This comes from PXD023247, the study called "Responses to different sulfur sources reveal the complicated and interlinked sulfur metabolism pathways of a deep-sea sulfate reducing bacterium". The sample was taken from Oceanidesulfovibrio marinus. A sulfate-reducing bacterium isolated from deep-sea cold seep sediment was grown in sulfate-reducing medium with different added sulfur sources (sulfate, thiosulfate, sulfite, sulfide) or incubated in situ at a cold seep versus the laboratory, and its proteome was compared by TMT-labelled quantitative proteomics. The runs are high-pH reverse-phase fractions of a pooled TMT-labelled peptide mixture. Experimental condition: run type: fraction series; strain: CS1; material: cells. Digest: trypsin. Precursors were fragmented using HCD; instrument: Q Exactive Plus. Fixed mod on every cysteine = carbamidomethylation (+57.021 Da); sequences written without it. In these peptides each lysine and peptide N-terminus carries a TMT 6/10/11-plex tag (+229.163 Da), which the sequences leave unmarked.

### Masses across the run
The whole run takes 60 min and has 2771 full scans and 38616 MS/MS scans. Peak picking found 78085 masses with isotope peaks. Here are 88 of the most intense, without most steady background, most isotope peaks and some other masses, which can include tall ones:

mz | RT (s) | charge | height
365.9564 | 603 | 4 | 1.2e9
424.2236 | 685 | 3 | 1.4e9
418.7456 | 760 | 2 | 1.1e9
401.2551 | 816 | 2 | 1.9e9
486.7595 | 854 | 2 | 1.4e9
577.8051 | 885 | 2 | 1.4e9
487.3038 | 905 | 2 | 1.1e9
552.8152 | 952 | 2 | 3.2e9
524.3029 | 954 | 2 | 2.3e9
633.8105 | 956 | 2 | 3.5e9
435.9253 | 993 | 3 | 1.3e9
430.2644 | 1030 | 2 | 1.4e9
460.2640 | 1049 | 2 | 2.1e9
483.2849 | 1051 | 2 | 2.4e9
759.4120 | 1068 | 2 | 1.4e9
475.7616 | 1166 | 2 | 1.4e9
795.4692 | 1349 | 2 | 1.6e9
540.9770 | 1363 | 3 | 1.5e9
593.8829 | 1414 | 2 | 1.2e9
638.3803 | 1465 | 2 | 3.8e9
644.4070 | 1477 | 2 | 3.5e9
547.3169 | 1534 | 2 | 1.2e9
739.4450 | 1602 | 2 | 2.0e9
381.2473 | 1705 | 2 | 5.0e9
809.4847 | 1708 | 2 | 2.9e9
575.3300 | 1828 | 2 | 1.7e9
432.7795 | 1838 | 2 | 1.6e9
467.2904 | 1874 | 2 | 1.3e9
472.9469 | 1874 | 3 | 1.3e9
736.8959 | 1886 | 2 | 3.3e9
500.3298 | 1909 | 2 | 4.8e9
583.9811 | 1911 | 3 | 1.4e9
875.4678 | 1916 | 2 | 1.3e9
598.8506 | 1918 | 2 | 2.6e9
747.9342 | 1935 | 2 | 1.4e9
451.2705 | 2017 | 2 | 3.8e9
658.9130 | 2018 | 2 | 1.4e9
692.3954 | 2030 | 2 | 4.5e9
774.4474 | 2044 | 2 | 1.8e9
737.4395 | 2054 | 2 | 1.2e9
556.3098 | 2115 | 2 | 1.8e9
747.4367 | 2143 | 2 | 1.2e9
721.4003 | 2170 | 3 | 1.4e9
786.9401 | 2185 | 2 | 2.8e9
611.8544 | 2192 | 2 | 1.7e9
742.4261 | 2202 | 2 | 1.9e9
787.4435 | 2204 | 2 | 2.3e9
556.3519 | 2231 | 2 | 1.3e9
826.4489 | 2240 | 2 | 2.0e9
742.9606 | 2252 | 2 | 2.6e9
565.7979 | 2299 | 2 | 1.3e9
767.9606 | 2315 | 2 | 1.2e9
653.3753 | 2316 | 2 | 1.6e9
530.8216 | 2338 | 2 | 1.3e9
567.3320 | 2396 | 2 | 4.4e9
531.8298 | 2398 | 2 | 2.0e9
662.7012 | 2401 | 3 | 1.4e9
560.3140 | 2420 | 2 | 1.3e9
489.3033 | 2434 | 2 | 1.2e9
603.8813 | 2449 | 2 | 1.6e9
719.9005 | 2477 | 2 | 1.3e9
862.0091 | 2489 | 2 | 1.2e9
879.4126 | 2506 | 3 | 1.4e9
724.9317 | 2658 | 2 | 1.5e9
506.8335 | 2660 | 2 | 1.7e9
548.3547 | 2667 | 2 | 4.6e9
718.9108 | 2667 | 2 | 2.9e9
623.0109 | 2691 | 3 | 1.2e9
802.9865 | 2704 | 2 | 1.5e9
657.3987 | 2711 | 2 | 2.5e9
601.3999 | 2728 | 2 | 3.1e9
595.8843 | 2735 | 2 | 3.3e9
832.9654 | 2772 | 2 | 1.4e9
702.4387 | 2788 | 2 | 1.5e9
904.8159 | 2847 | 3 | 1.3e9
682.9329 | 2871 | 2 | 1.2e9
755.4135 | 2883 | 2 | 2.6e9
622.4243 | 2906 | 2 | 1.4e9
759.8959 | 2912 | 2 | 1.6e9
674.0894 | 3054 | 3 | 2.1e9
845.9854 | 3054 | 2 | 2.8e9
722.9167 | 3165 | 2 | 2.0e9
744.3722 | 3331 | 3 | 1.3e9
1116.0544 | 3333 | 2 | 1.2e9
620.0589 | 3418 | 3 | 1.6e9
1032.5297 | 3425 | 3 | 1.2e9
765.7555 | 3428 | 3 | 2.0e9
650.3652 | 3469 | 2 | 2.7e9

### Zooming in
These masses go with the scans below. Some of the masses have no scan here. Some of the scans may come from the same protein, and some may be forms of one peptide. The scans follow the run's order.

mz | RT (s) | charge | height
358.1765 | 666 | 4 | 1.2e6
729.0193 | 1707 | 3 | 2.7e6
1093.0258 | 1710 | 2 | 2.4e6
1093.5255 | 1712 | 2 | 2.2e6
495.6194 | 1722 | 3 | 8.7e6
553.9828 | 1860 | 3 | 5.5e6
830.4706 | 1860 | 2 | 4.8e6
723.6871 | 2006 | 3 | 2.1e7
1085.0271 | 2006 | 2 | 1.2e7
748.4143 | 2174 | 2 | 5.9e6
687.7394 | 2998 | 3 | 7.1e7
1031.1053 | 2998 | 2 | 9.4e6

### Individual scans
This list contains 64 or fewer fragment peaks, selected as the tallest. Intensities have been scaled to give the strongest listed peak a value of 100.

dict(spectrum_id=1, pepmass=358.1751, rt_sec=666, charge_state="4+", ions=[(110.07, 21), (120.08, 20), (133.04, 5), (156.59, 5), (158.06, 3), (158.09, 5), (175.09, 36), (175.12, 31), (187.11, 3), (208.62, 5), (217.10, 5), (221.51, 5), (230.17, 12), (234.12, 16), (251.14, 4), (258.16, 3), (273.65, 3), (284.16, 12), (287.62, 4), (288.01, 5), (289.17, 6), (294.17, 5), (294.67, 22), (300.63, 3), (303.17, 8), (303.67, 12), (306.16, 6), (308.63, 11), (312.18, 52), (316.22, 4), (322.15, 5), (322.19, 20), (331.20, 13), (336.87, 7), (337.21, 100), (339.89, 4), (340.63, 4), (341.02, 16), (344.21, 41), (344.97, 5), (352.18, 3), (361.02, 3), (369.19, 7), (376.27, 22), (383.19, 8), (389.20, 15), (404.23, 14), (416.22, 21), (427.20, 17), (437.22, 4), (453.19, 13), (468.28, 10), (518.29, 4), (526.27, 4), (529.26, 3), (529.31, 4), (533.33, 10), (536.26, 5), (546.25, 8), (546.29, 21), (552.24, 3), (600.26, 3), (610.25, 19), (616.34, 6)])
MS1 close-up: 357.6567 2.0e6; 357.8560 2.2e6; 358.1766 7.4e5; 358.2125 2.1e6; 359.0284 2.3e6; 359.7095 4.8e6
Marked peaks: none
Proposed sequence: unidentified

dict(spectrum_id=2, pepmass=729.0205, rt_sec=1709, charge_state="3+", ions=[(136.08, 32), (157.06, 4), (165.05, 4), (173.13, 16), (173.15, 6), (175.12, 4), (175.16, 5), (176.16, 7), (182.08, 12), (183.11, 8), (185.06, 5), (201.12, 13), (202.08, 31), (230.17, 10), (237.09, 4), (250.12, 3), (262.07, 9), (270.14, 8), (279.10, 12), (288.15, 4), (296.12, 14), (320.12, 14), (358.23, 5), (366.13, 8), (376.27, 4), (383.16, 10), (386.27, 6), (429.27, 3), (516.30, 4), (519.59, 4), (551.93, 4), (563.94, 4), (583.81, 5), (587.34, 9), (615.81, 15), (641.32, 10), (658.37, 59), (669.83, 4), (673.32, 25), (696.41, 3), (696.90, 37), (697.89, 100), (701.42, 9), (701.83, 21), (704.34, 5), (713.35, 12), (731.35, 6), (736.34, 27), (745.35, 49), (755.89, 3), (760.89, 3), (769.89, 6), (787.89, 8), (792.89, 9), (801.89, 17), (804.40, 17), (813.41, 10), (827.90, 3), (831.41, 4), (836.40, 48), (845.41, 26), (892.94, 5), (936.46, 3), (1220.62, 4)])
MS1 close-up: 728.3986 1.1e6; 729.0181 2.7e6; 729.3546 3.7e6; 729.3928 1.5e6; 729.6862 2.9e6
Marked peaks:
m/z 182.08: y1
m/z 296.12: y2
m/z 383.16: y3
m/z 386.27: b1
m/z 615.81: b9²⁺
m/z 673.32: b10²⁺
m/z 701.83: b11²⁺
m/z 745.35: b12²⁺
m/z 801.89: b13²⁺
m/z 845.41: b14²⁺
m/z 279.10: y2-NH3
m/z 366.13: y3-NH3
m/z 736.34: b12-H2O²⁺
m/z 792.89: b13-H2O²⁺
m/z 836.40: b14-H2O²⁺
m/z 892.94: b15-H2O²⁺
m/z 936.46: b16-H2O²⁺
m/z 173.13: internal SL-CO
m/z 183.11: internal SL-H2O
m/z 201.12: internal SL
m/z 202.08: internal NS
m/z 270.14: internal SLS-H2O
m/z 288.15: internal SLS
m/z 136.08: imm. Y
m/z 230.17: cleaved tag
Proposed sequence: RPINM(+15.99)NSGDDGSLSISNY
Confidence: 99%
From: Uncharacterized protein (DQK91_17765, A0A6P1ZCB2)

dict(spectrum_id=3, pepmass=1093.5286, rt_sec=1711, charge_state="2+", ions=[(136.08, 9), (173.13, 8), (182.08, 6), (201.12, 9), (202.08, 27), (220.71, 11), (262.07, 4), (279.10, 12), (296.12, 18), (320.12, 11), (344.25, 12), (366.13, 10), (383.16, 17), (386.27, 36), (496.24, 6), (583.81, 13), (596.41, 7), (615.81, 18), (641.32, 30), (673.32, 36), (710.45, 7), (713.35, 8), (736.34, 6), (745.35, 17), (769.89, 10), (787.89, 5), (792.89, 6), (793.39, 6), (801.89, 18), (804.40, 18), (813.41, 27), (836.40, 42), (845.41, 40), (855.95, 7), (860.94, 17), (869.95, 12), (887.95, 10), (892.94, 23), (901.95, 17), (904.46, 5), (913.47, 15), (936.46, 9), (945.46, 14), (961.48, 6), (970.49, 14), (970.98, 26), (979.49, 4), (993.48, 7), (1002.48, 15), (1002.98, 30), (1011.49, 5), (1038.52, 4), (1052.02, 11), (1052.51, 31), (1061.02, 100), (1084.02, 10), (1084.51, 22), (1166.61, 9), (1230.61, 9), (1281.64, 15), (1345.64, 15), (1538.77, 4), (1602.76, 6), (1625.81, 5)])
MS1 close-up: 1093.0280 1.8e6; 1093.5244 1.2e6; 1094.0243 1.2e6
Marked peaks:
m/z 182.08: y1
m/z 296.12: y2
m/z 383.16: y3
m/z 496.24: y4
m/z 386.27: b1
m/z 596.41: b3
m/z 710.45: b4
m/z 1230.61: b9
m/z 615.81: b9²⁺
m/z 1345.64: b10
m/z 673.32: b10²⁺
m/z 745.35: b12²⁺
m/z 1602.76: b13
m/z 801.89: b13²⁺
m/z 845.41: b14²⁺
m/z 901.95: b15²⁺
m/z 945.46: b16²⁺
m/z 1002.48: b17²⁺
m/z 279.10: y2-NH3
m/z 366.13: y3-NH3
m/z 1166.61: b9-CH4SO
m/z 1281.64: b10-CH4SO
m/z 736.34: b12-H2O²⁺
m/z 1538.77: b13-CH4SO
m/z 792.89: b13-H2O²⁺
m/z 1625.81: b14-CH4SO
m/z 836.40: b14-H2O²⁺
m/z 892.94: b15-H2O²⁺
m/z 936.46: b16-H2O²⁺
m/z 993.48: b17-H2O²⁺
m/z 1061.02: precursor-CH4SO²⁺
m/z 1084.02: precursor-H2O²⁺
m/z 1084.51: precursor-NH3²⁺
m/z 173.13: internal SL-CO
m/z 201.12: internal SL
m/z 202.08: internal NS
m/z 136.08: imm. Y
m/z 793.39: b13-H2O²⁺ iso1
m/z 1002.98: b17²⁺ iso1
Proposed sequence: RPINM(+15.99)NSGDDGSLSISNY selected as M+1
Confidence: 99%
From: Uncharacterized protein (DQK91_17765, A0A6P1ZCB2)

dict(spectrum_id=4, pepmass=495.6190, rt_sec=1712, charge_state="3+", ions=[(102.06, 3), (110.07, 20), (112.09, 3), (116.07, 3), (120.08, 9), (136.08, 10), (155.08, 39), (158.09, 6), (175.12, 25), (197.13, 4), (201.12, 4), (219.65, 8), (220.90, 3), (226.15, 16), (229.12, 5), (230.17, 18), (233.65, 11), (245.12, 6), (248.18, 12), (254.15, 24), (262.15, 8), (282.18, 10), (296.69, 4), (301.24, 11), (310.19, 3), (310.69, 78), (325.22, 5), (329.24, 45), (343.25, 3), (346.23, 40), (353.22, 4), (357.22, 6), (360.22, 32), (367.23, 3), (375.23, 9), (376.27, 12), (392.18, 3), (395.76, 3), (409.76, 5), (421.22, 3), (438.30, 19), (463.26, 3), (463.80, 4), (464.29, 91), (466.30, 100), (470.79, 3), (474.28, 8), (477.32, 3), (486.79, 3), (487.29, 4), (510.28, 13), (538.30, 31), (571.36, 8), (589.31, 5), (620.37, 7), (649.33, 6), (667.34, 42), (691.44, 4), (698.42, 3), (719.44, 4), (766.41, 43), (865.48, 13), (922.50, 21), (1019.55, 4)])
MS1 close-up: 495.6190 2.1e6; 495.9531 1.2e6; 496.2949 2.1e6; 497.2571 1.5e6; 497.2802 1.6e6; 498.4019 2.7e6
Marked peaks:
m/z 175.12: y1
m/z 262.15: y2
m/z 375.23: y3
m/z 538.30: y4
m/z 667.34: y5
m/z 766.41: y6
m/z 865.48: y7
m/z 922.50: y8
m/z 1019.55: y9
m/z 510.28: y9²⁺
m/z 329.24: b1
m/z 466.30: b2
m/z 233.65: b2²⁺
m/z 282.18: b3²⁺
m/z 620.37: b4
m/z 310.69: b4²⁺
m/z 719.44: b5
m/z 360.22: b5²⁺
m/z 409.76: b6²⁺
m/z 474.28: b7²⁺
m/z 158.09: y1-NH3
m/z 245.12: y2-NH3
m/z 357.22: y3-H2O
m/z 649.33: y5-H2O
m/z 301.24: a1
m/z 438.30: a2
m/z 691.44: a5
m/z 155.08: internal PG
m/z 201.12: internal LS
m/z 229.12: internal VE
m/z 254.15: internal PGV
m/z 353.22: internal PGVV
m/z 392.18: internal VEY
m/z 102.06: imm. E
m/z 110.07: imm. H
m/z 112.09: imm. R-NH3
m/z 136.08: imm. Y
m/z 230.17: cleaved tag
Proposed sequence: VHPGVVEYLSR
Confidence: 99%
From: Hydroxyacid dehydrogenase (E8L03_15975, A0ABX6NI82)

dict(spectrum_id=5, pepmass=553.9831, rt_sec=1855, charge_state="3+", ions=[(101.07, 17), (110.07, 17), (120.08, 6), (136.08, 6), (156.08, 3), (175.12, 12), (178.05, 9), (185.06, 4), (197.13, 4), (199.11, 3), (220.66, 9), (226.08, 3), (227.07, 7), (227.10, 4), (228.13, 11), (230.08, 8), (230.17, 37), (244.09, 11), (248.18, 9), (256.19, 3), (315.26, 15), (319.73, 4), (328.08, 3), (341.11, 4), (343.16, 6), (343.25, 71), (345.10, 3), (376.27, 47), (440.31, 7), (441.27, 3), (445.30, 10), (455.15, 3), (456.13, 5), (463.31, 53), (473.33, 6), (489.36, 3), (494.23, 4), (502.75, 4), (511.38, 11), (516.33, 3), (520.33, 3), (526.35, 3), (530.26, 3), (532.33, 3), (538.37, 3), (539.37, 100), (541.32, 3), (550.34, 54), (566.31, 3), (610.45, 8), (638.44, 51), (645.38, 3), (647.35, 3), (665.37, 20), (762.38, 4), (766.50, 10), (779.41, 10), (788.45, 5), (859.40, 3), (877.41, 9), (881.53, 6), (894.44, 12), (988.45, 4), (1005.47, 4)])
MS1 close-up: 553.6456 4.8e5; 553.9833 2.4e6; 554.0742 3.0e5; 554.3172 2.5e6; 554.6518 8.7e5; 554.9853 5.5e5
Marked peaks:
m/z 376.27: y1
m/z 463.31: y2
m/z 550.34: y3
m/z 665.37: y4
m/z 779.41: y5
m/z 894.44: y6
m/z 343.25: b1
m/z 440.31: b2
m/z 539.37: b3
m/z 638.44: b4
m/z 766.50: b5
m/z 881.53: b6
m/z 445.30: y2-H2O
m/z 532.33: y3-H2O
m/z 647.35: y4-H2O
m/z 762.38: y5-NH3
m/z 877.41: y6-NH3
m/z 1005.47: y7-NH3
m/z 502.75: y7-H2O²⁺
m/z 315.26: a1
m/z 511.38: a3
m/z 610.45: a4
m/z 197.13: internal PV
m/z 228.13: internal VQ
m/z 230.08: internal DN
m/z 244.09: internal QD
m/z 343.16: internal VQD
m/z 345.10: internal DND
m/z 101.07: imm. Q
m/z 230.17: cleaved tag
Proposed sequence: IPVVQDNDSSK
Confidence: 99%
From: Chloride channel protein (E8L03_11020, A0ABX6NFQ1)

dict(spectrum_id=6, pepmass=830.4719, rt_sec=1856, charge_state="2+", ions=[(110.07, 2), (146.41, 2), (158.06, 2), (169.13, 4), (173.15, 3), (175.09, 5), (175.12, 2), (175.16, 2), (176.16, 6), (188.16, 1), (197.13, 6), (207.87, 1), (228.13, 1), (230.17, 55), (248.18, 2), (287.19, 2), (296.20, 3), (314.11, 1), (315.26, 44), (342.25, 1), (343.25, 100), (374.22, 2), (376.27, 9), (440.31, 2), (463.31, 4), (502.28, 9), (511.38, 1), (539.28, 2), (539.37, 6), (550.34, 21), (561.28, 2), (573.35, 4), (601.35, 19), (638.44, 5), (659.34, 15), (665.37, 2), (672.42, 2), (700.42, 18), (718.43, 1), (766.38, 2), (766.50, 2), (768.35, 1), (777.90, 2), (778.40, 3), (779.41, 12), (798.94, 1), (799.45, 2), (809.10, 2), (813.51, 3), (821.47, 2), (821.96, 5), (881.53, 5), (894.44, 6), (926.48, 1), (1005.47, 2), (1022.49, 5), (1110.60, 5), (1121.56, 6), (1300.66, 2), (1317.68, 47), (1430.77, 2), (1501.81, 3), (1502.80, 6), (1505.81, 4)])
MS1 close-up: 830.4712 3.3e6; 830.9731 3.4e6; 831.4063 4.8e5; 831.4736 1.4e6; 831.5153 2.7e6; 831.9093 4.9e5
Same neutral mass as scan 5, in a different charge state and at about the same time. Recurring here: scan 5's b5, b6, y1, y2, y3, y4, y5 and y6.
Marked peaks:
m/z 376.27: y1
m/z 463.31: y2
m/z 550.34: y3
m/z 665.37: y4
m/z 779.41: y5
m/z 894.44: y6
m/z 1022.49: y7
m/z 1121.56: y8
m/z 561.28: y8²⁺
m/z 1317.68: y10
m/z 659.34: y10²⁺
m/z 343.25: b1
m/z 440.31: b2
m/z 539.37: b3
m/z 638.44: b4
m/z 766.50: b5
m/z 881.53: b6
m/z 1110.60: b8
m/z 1005.47: y7-NH3
m/z 1300.66: y10-NH3
m/z 315.26: a1
m/z 511.38: a3
m/z 821.47: precursor-H2O²⁺
m/z 821.96: precursor-NH3²⁺
m/z 169.13: internal PV-CO
m/z 197.13: internal PV
m/z 228.13: internal VQ
m/z 296.20: internal PVV
m/z 539.28: internal PVVQD
m/z 230.17: cleaved tag
Proposed sequence: IPVVQDNDSSK
Confidence: 99%
From: Chloride channel protein (E8L03_11020, A0ABX6NFQ1)

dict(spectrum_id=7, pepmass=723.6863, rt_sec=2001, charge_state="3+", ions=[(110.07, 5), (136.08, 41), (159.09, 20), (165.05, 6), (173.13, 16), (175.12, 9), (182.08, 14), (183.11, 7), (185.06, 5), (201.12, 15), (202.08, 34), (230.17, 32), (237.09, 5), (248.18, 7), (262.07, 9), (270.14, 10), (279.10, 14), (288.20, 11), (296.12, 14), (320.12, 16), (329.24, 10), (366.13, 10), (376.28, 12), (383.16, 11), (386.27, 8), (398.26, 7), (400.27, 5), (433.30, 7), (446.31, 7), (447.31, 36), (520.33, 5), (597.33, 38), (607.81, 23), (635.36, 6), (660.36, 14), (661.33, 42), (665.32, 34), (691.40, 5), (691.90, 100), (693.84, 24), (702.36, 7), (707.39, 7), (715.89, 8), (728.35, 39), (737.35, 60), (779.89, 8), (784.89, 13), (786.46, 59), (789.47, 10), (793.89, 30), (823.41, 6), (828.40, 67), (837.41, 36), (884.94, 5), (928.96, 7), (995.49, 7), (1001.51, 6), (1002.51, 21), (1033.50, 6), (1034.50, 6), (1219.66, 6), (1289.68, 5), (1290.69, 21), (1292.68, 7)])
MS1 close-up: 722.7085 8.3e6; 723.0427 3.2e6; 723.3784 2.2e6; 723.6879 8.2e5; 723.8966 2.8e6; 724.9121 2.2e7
Against scan 2, the neutral mass is about 16.00 Da lighter. Shared peaks include that scan's b1, y1, y2 and y3. Shifted by that mass, divided by the ion's charge: scan 2's b9²⁺ to 607.81, b10²⁺ to 665.32, b11²⁺ to 693.84, b12²⁺ to 737.35, b13²⁺ to 793.89.
Marked peaks:
m/z 182.08: y1
m/z 296.12: y2
m/z 383.16: y3
m/z 386.27: b1
m/z 607.81: b9²⁺
m/z 665.32: b10²⁺
m/z 693.84: b11²⁺
m/z 737.35: b12²⁺
m/z 793.89: b13²⁺
m/z 837.41: b14²⁺
m/z 279.10: y2-NH3
m/z 366.13: y3-NH3
m/z 728.35: b12-H2O²⁺
m/z 784.89: b13-H2O²⁺
m/z 828.40: b14-H2O²⁺
m/z 884.94: b15-H2O²⁺
m/z 928.96: b16-NH3²⁺
m/z 136.08: imm. Y
m/z 230.17: cleaved tag
Proposed sequence: RPINMNSGDDGSLSISNY
Confidence: 99%
From: Uncharacterized protein (DQK91_17765, A0A6P1ZCB2)

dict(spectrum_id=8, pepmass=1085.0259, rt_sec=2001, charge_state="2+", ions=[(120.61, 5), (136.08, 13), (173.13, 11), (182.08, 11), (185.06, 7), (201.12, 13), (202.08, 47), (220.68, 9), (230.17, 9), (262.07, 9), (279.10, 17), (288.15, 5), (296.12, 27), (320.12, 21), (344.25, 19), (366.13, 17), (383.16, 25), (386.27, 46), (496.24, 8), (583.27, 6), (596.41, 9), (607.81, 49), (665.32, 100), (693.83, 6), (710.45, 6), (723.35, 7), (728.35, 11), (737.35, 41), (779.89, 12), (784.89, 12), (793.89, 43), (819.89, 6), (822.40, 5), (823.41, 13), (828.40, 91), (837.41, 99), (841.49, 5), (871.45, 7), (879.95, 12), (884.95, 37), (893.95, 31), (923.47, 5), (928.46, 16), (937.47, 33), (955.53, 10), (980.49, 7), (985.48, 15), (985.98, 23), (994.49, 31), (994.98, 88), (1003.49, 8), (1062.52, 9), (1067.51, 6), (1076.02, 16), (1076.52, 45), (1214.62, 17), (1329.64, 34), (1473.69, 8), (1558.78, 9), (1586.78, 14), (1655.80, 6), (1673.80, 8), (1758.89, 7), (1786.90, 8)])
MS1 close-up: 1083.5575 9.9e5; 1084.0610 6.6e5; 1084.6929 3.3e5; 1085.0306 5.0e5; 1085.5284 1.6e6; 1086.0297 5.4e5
The same neutral mass as scan 7, in a different charge state and at about the same time. Recurring here: that scan's b10²⁺, b11²⁺, b12²⁺, b13²⁺, b14²⁺, y1, y2 and y3.
Marked peaks:
m/z 182.08: y1
m/z 296.12: y2
m/z 383.16: y3
m/z 496.24: y4
m/z 583.27: y5
m/z 386.27: b1
m/z 596.41: b3
m/z 710.45: b4
m/z 841.49: b5
m/z 955.53: b6
m/z 1214.62: b9
m/z 607.81: b9²⁺
m/z 1329.64: b10
m/z 665.32: b10²⁺
m/z 693.83: b11²⁺
m/z 1473.69: b12
m/z 737.35: b12²⁺
m/z 1586.78: b13
m/z 793.89: b13²⁺
m/z 1673.80: b14
m/z 837.41: b14²⁺
m/z 1786.90: b15
m/z 893.95: b15²⁺
m/z 937.47: b16²⁺
m/z 994.49: b17²⁺
m/z 279.10: y2-NH3
m/z 366.13: y3-NH3
m/z 822.40: y8-H2O
m/z 728.35: b12-H2O²⁺
m/z 784.89: b13-H2O²⁺
m/z 1655.80: b14-H2O
m/z 828.40: b14-H2O²⁺
m/z 884.95: b15-H2O²⁺
m/z 928.46: b16-H2O²⁺
m/z 985.48: b17-H2O²⁺
m/z 985.98: b17-NH3²⁺
m/z 1558.78: a13
m/z 1758.89: a15
m/z 1076.02: precursor-H2O²⁺
m/z 1076.52: precursor-NH3²⁺
m/z 173.13: internal SL-CO
m/z 201.12: internal SL
m/z 202.08: internal NS
m/z 288.15: internal SLS
m/z 136.08: imm. Y
m/z 230.17: cleaved tag
Proposed sequence: RPINMNSGDDGSLSISNY
Confidence: 99%
From: Uncharacterized protein (DQK91_17765, A0A6P1ZCB2)

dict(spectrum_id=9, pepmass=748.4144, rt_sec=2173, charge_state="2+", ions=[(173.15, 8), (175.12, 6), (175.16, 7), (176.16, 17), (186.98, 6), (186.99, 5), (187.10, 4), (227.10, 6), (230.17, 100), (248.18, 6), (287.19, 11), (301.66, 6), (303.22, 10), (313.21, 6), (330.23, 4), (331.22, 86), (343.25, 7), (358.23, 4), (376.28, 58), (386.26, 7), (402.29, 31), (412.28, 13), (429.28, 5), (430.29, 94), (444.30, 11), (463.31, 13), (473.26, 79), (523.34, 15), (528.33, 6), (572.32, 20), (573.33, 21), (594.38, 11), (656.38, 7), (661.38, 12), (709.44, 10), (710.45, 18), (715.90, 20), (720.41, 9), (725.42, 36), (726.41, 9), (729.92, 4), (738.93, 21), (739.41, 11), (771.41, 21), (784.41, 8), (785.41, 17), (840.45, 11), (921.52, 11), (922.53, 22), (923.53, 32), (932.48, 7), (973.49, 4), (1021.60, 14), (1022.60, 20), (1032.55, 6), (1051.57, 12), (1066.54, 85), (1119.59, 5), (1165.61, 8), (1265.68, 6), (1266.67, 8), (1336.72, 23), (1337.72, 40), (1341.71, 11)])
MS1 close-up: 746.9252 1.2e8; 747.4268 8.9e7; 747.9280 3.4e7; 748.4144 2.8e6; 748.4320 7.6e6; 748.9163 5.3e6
Marked peaks:
m/z 376.28: y1
m/z 523.34: y2
m/z 594.38: y3
m/z 725.42: y4
m/z 840.45: y5
m/z 1066.54: y7
m/z 1165.61: y8
m/z 331.22: b1
m/z 430.29: b2
m/z 656.38: b4
m/z 771.41: b5
m/z 973.49: b7
m/z 412.28: b2-H2O
m/z 303.22: a1
m/z 402.29: a2
m/z 739.41: precursor-H2O²⁺
m/z 227.10: internal PE
m/z 230.17: cleaved tag
Proposed sequence: TVPEDMAFK
Confidence: 99%
From: Chloride channel protein (E8L03_11020, A0ABX6NFQ1)
Likely co-fragmented peptide: GADVPDFVSK, 2+, precursor 746.93. Ions: b2 358.23, y2 463.31, b3 473.26, b4 572.32, y4 709.44, b6 784.41, y6 921.52

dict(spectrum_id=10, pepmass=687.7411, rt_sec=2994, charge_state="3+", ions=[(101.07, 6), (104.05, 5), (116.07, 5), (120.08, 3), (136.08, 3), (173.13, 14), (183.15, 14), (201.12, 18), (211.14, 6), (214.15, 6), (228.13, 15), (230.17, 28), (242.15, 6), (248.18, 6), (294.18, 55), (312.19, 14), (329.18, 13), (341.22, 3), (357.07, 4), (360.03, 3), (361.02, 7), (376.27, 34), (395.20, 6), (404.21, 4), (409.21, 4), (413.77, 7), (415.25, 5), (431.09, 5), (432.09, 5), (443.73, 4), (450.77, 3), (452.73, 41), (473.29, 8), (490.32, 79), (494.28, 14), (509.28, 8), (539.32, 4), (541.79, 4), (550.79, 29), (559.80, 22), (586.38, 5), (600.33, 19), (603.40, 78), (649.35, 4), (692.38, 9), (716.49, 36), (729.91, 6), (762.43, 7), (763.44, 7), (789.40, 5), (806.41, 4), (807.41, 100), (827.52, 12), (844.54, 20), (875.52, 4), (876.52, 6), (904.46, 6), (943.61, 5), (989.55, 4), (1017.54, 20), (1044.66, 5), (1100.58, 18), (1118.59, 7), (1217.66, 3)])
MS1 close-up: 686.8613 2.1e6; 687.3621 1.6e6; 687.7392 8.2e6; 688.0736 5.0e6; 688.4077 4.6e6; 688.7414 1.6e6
Marked peaks:
m/z 376.27: y1
m/z 490.32: y2
m/z 603.40: y3
m/z 716.49: y4
m/z 844.54: y5
m/z 943.61: y6
m/z 1044.66: y7
m/z 494.28: b2
m/z 692.38: b4
m/z 807.41: b5
m/z 904.46: b6
m/z 1017.54: b7
m/z 1118.59: b8
m/z 1217.66: b9
m/z 473.29: y2-NH3
m/z 586.38: y3-NH3
m/z 827.52: y5-NH3
m/z 789.40: b5-H2O
m/z 1100.58: b8-H2O
m/z 989.55: a7
m/z 173.13: internal TV-CO
m/z 183.15: internal PI-CO
m/z 201.12: internal TV
m/z 211.14: internal PI
m/z 214.15: internal QL-CO
m/z 228.13: internal VQ
m/z 242.15: internal QL
m/z 294.18: internal PIT-H2O
m/z 312.19: internal PIT
m/z 329.18: internal TVQ
m/z 341.22: internal VQL
m/z 539.32: internal PITVQ
m/z 101.07: imm. Q
m/z 136.08: imm. Y
m/z 230.17: cleaved tag
Proposed sequence: YTPTDPITVQLLNK
Confidence: 99%
From: Uncharacterized protein (DQK91_17765, A0A6P1ZCB2)

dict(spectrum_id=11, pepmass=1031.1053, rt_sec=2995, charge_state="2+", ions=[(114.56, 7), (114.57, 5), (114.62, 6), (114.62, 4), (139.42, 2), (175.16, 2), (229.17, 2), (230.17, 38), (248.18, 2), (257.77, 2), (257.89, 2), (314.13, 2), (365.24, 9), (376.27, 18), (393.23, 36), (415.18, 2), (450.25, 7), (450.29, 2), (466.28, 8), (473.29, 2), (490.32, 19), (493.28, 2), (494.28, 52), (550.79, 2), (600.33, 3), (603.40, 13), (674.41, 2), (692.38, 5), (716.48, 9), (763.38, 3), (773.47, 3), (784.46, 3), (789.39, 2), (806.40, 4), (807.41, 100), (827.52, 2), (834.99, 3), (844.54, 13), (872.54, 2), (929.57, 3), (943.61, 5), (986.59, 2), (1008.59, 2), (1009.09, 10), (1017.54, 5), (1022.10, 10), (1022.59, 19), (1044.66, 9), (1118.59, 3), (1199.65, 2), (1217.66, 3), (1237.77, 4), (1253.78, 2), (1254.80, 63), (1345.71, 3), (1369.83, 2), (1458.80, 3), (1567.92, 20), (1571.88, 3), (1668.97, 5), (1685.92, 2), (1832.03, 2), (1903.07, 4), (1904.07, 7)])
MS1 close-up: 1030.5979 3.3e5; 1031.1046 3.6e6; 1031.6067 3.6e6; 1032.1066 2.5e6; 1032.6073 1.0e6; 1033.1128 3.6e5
Same neutral mass as scan 10, at another charge and at about the same time. Recurring here: scan 10's b9, y1, y2, y3, y4, y5, y6 and y7.
Marked peaks:
m/z 376.27: y1
m/z 490.32: y2
m/z 603.40: y3
m/z 716.48: y4
m/z 844.54: y5
m/z 943.61: y6
m/z 1044.66: y7
m/z 1254.80: y9
m/z 1369.83: y10
m/z 1567.92: y12
m/z 784.46: y12²⁺
m/z 1668.97: y13
m/z 834.99: y13²⁺
m/z 393.23: b1
m/z 494.28: b2
m/z 692.38: b4
m/z 807.41: b5
m/z 1017.54: b7
m/z 1118.59: b8
m/z 1217.66: b9
m/z 1345.71: b10
m/z 1458.80: b11
m/z 1571.88: b12
m/z 1685.92: b13
m/z 473.29: y2-NH3
m/z 827.52: y5-NH3
m/z 1237.77: y9-NH3
m/z 789.39: b5-H2O
m/z 1199.65: b9-H2O
m/z 365.24: a1
m/z 466.28: a2
m/z 1022.10: precursor-H2O²⁺
m/z 1022.59: precursor-NH3²⁺
m/z 314.13: internal PTD
m/z 415.18: internal TPTD
m/z 230.17: cleaved tag
Proposed sequence: YTPTDPITVQLLNK
Confidence: 99%
From: Uncharacterized protein (DQK91_17765, A0A6P1ZCB2)

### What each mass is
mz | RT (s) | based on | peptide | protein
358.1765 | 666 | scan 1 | unknown | -
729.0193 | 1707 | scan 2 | RPINM(+15.99)NSGDDGSLSISNY | Uncharacterized protein (A0A6P1ZCB2)
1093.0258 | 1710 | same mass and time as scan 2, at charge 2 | RPINM(+15.99)NSGDDGSLSISNY | Uncharacterized protein (A0A6P1ZCB2)
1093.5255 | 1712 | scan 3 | RPINM(+15.99)NSGDDGSLSISNY selected as M+1 | Uncharacterized protein (A0A6P1ZCB2)
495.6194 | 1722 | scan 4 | VHPGVVEYLSR | Hydroxyacid dehydrogenase (A0ABX6NI82)
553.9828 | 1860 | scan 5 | IPVVQDNDSSK | Chloride channel protein (A0ABX6NFQ1)
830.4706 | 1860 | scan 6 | IPVVQDNDSSK | Chloride channel protein (A0ABX6NFQ1)
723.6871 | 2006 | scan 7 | RPINMNSGDDGSLSISNY | Uncharacterized protein (A0A6P1ZCB2)
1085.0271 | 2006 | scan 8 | RPINMNSGDDGSLSISNY | Uncharacterized protein (A0A6P1ZCB2)
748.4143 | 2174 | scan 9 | TVPEDMAFK | Chloride channel protein (A0ABX6NFQ1)
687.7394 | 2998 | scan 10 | YTPTDPITVQLLNK | Uncharacterized protein (A0A6P1ZCB2)
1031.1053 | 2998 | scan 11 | YTPTDPITVQLLNK | Uncharacterized protein (A0A6P1ZCB2)

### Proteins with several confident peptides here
- Scans 2, 3, 7, 8, 10 and 11: 2 peptides of Uncharacterized protein (DQK91_17765, A0A6P1ZCB2). These scans cover residues 190-203 and 265-282 of its 282 residues.
- Scans 5, 6 and 9: 2 peptides of Chloride channel protein (E8L03_11020, A0ABX6NFQ1). These scans cover residues 481-489 and 568-578 of its 621 residues.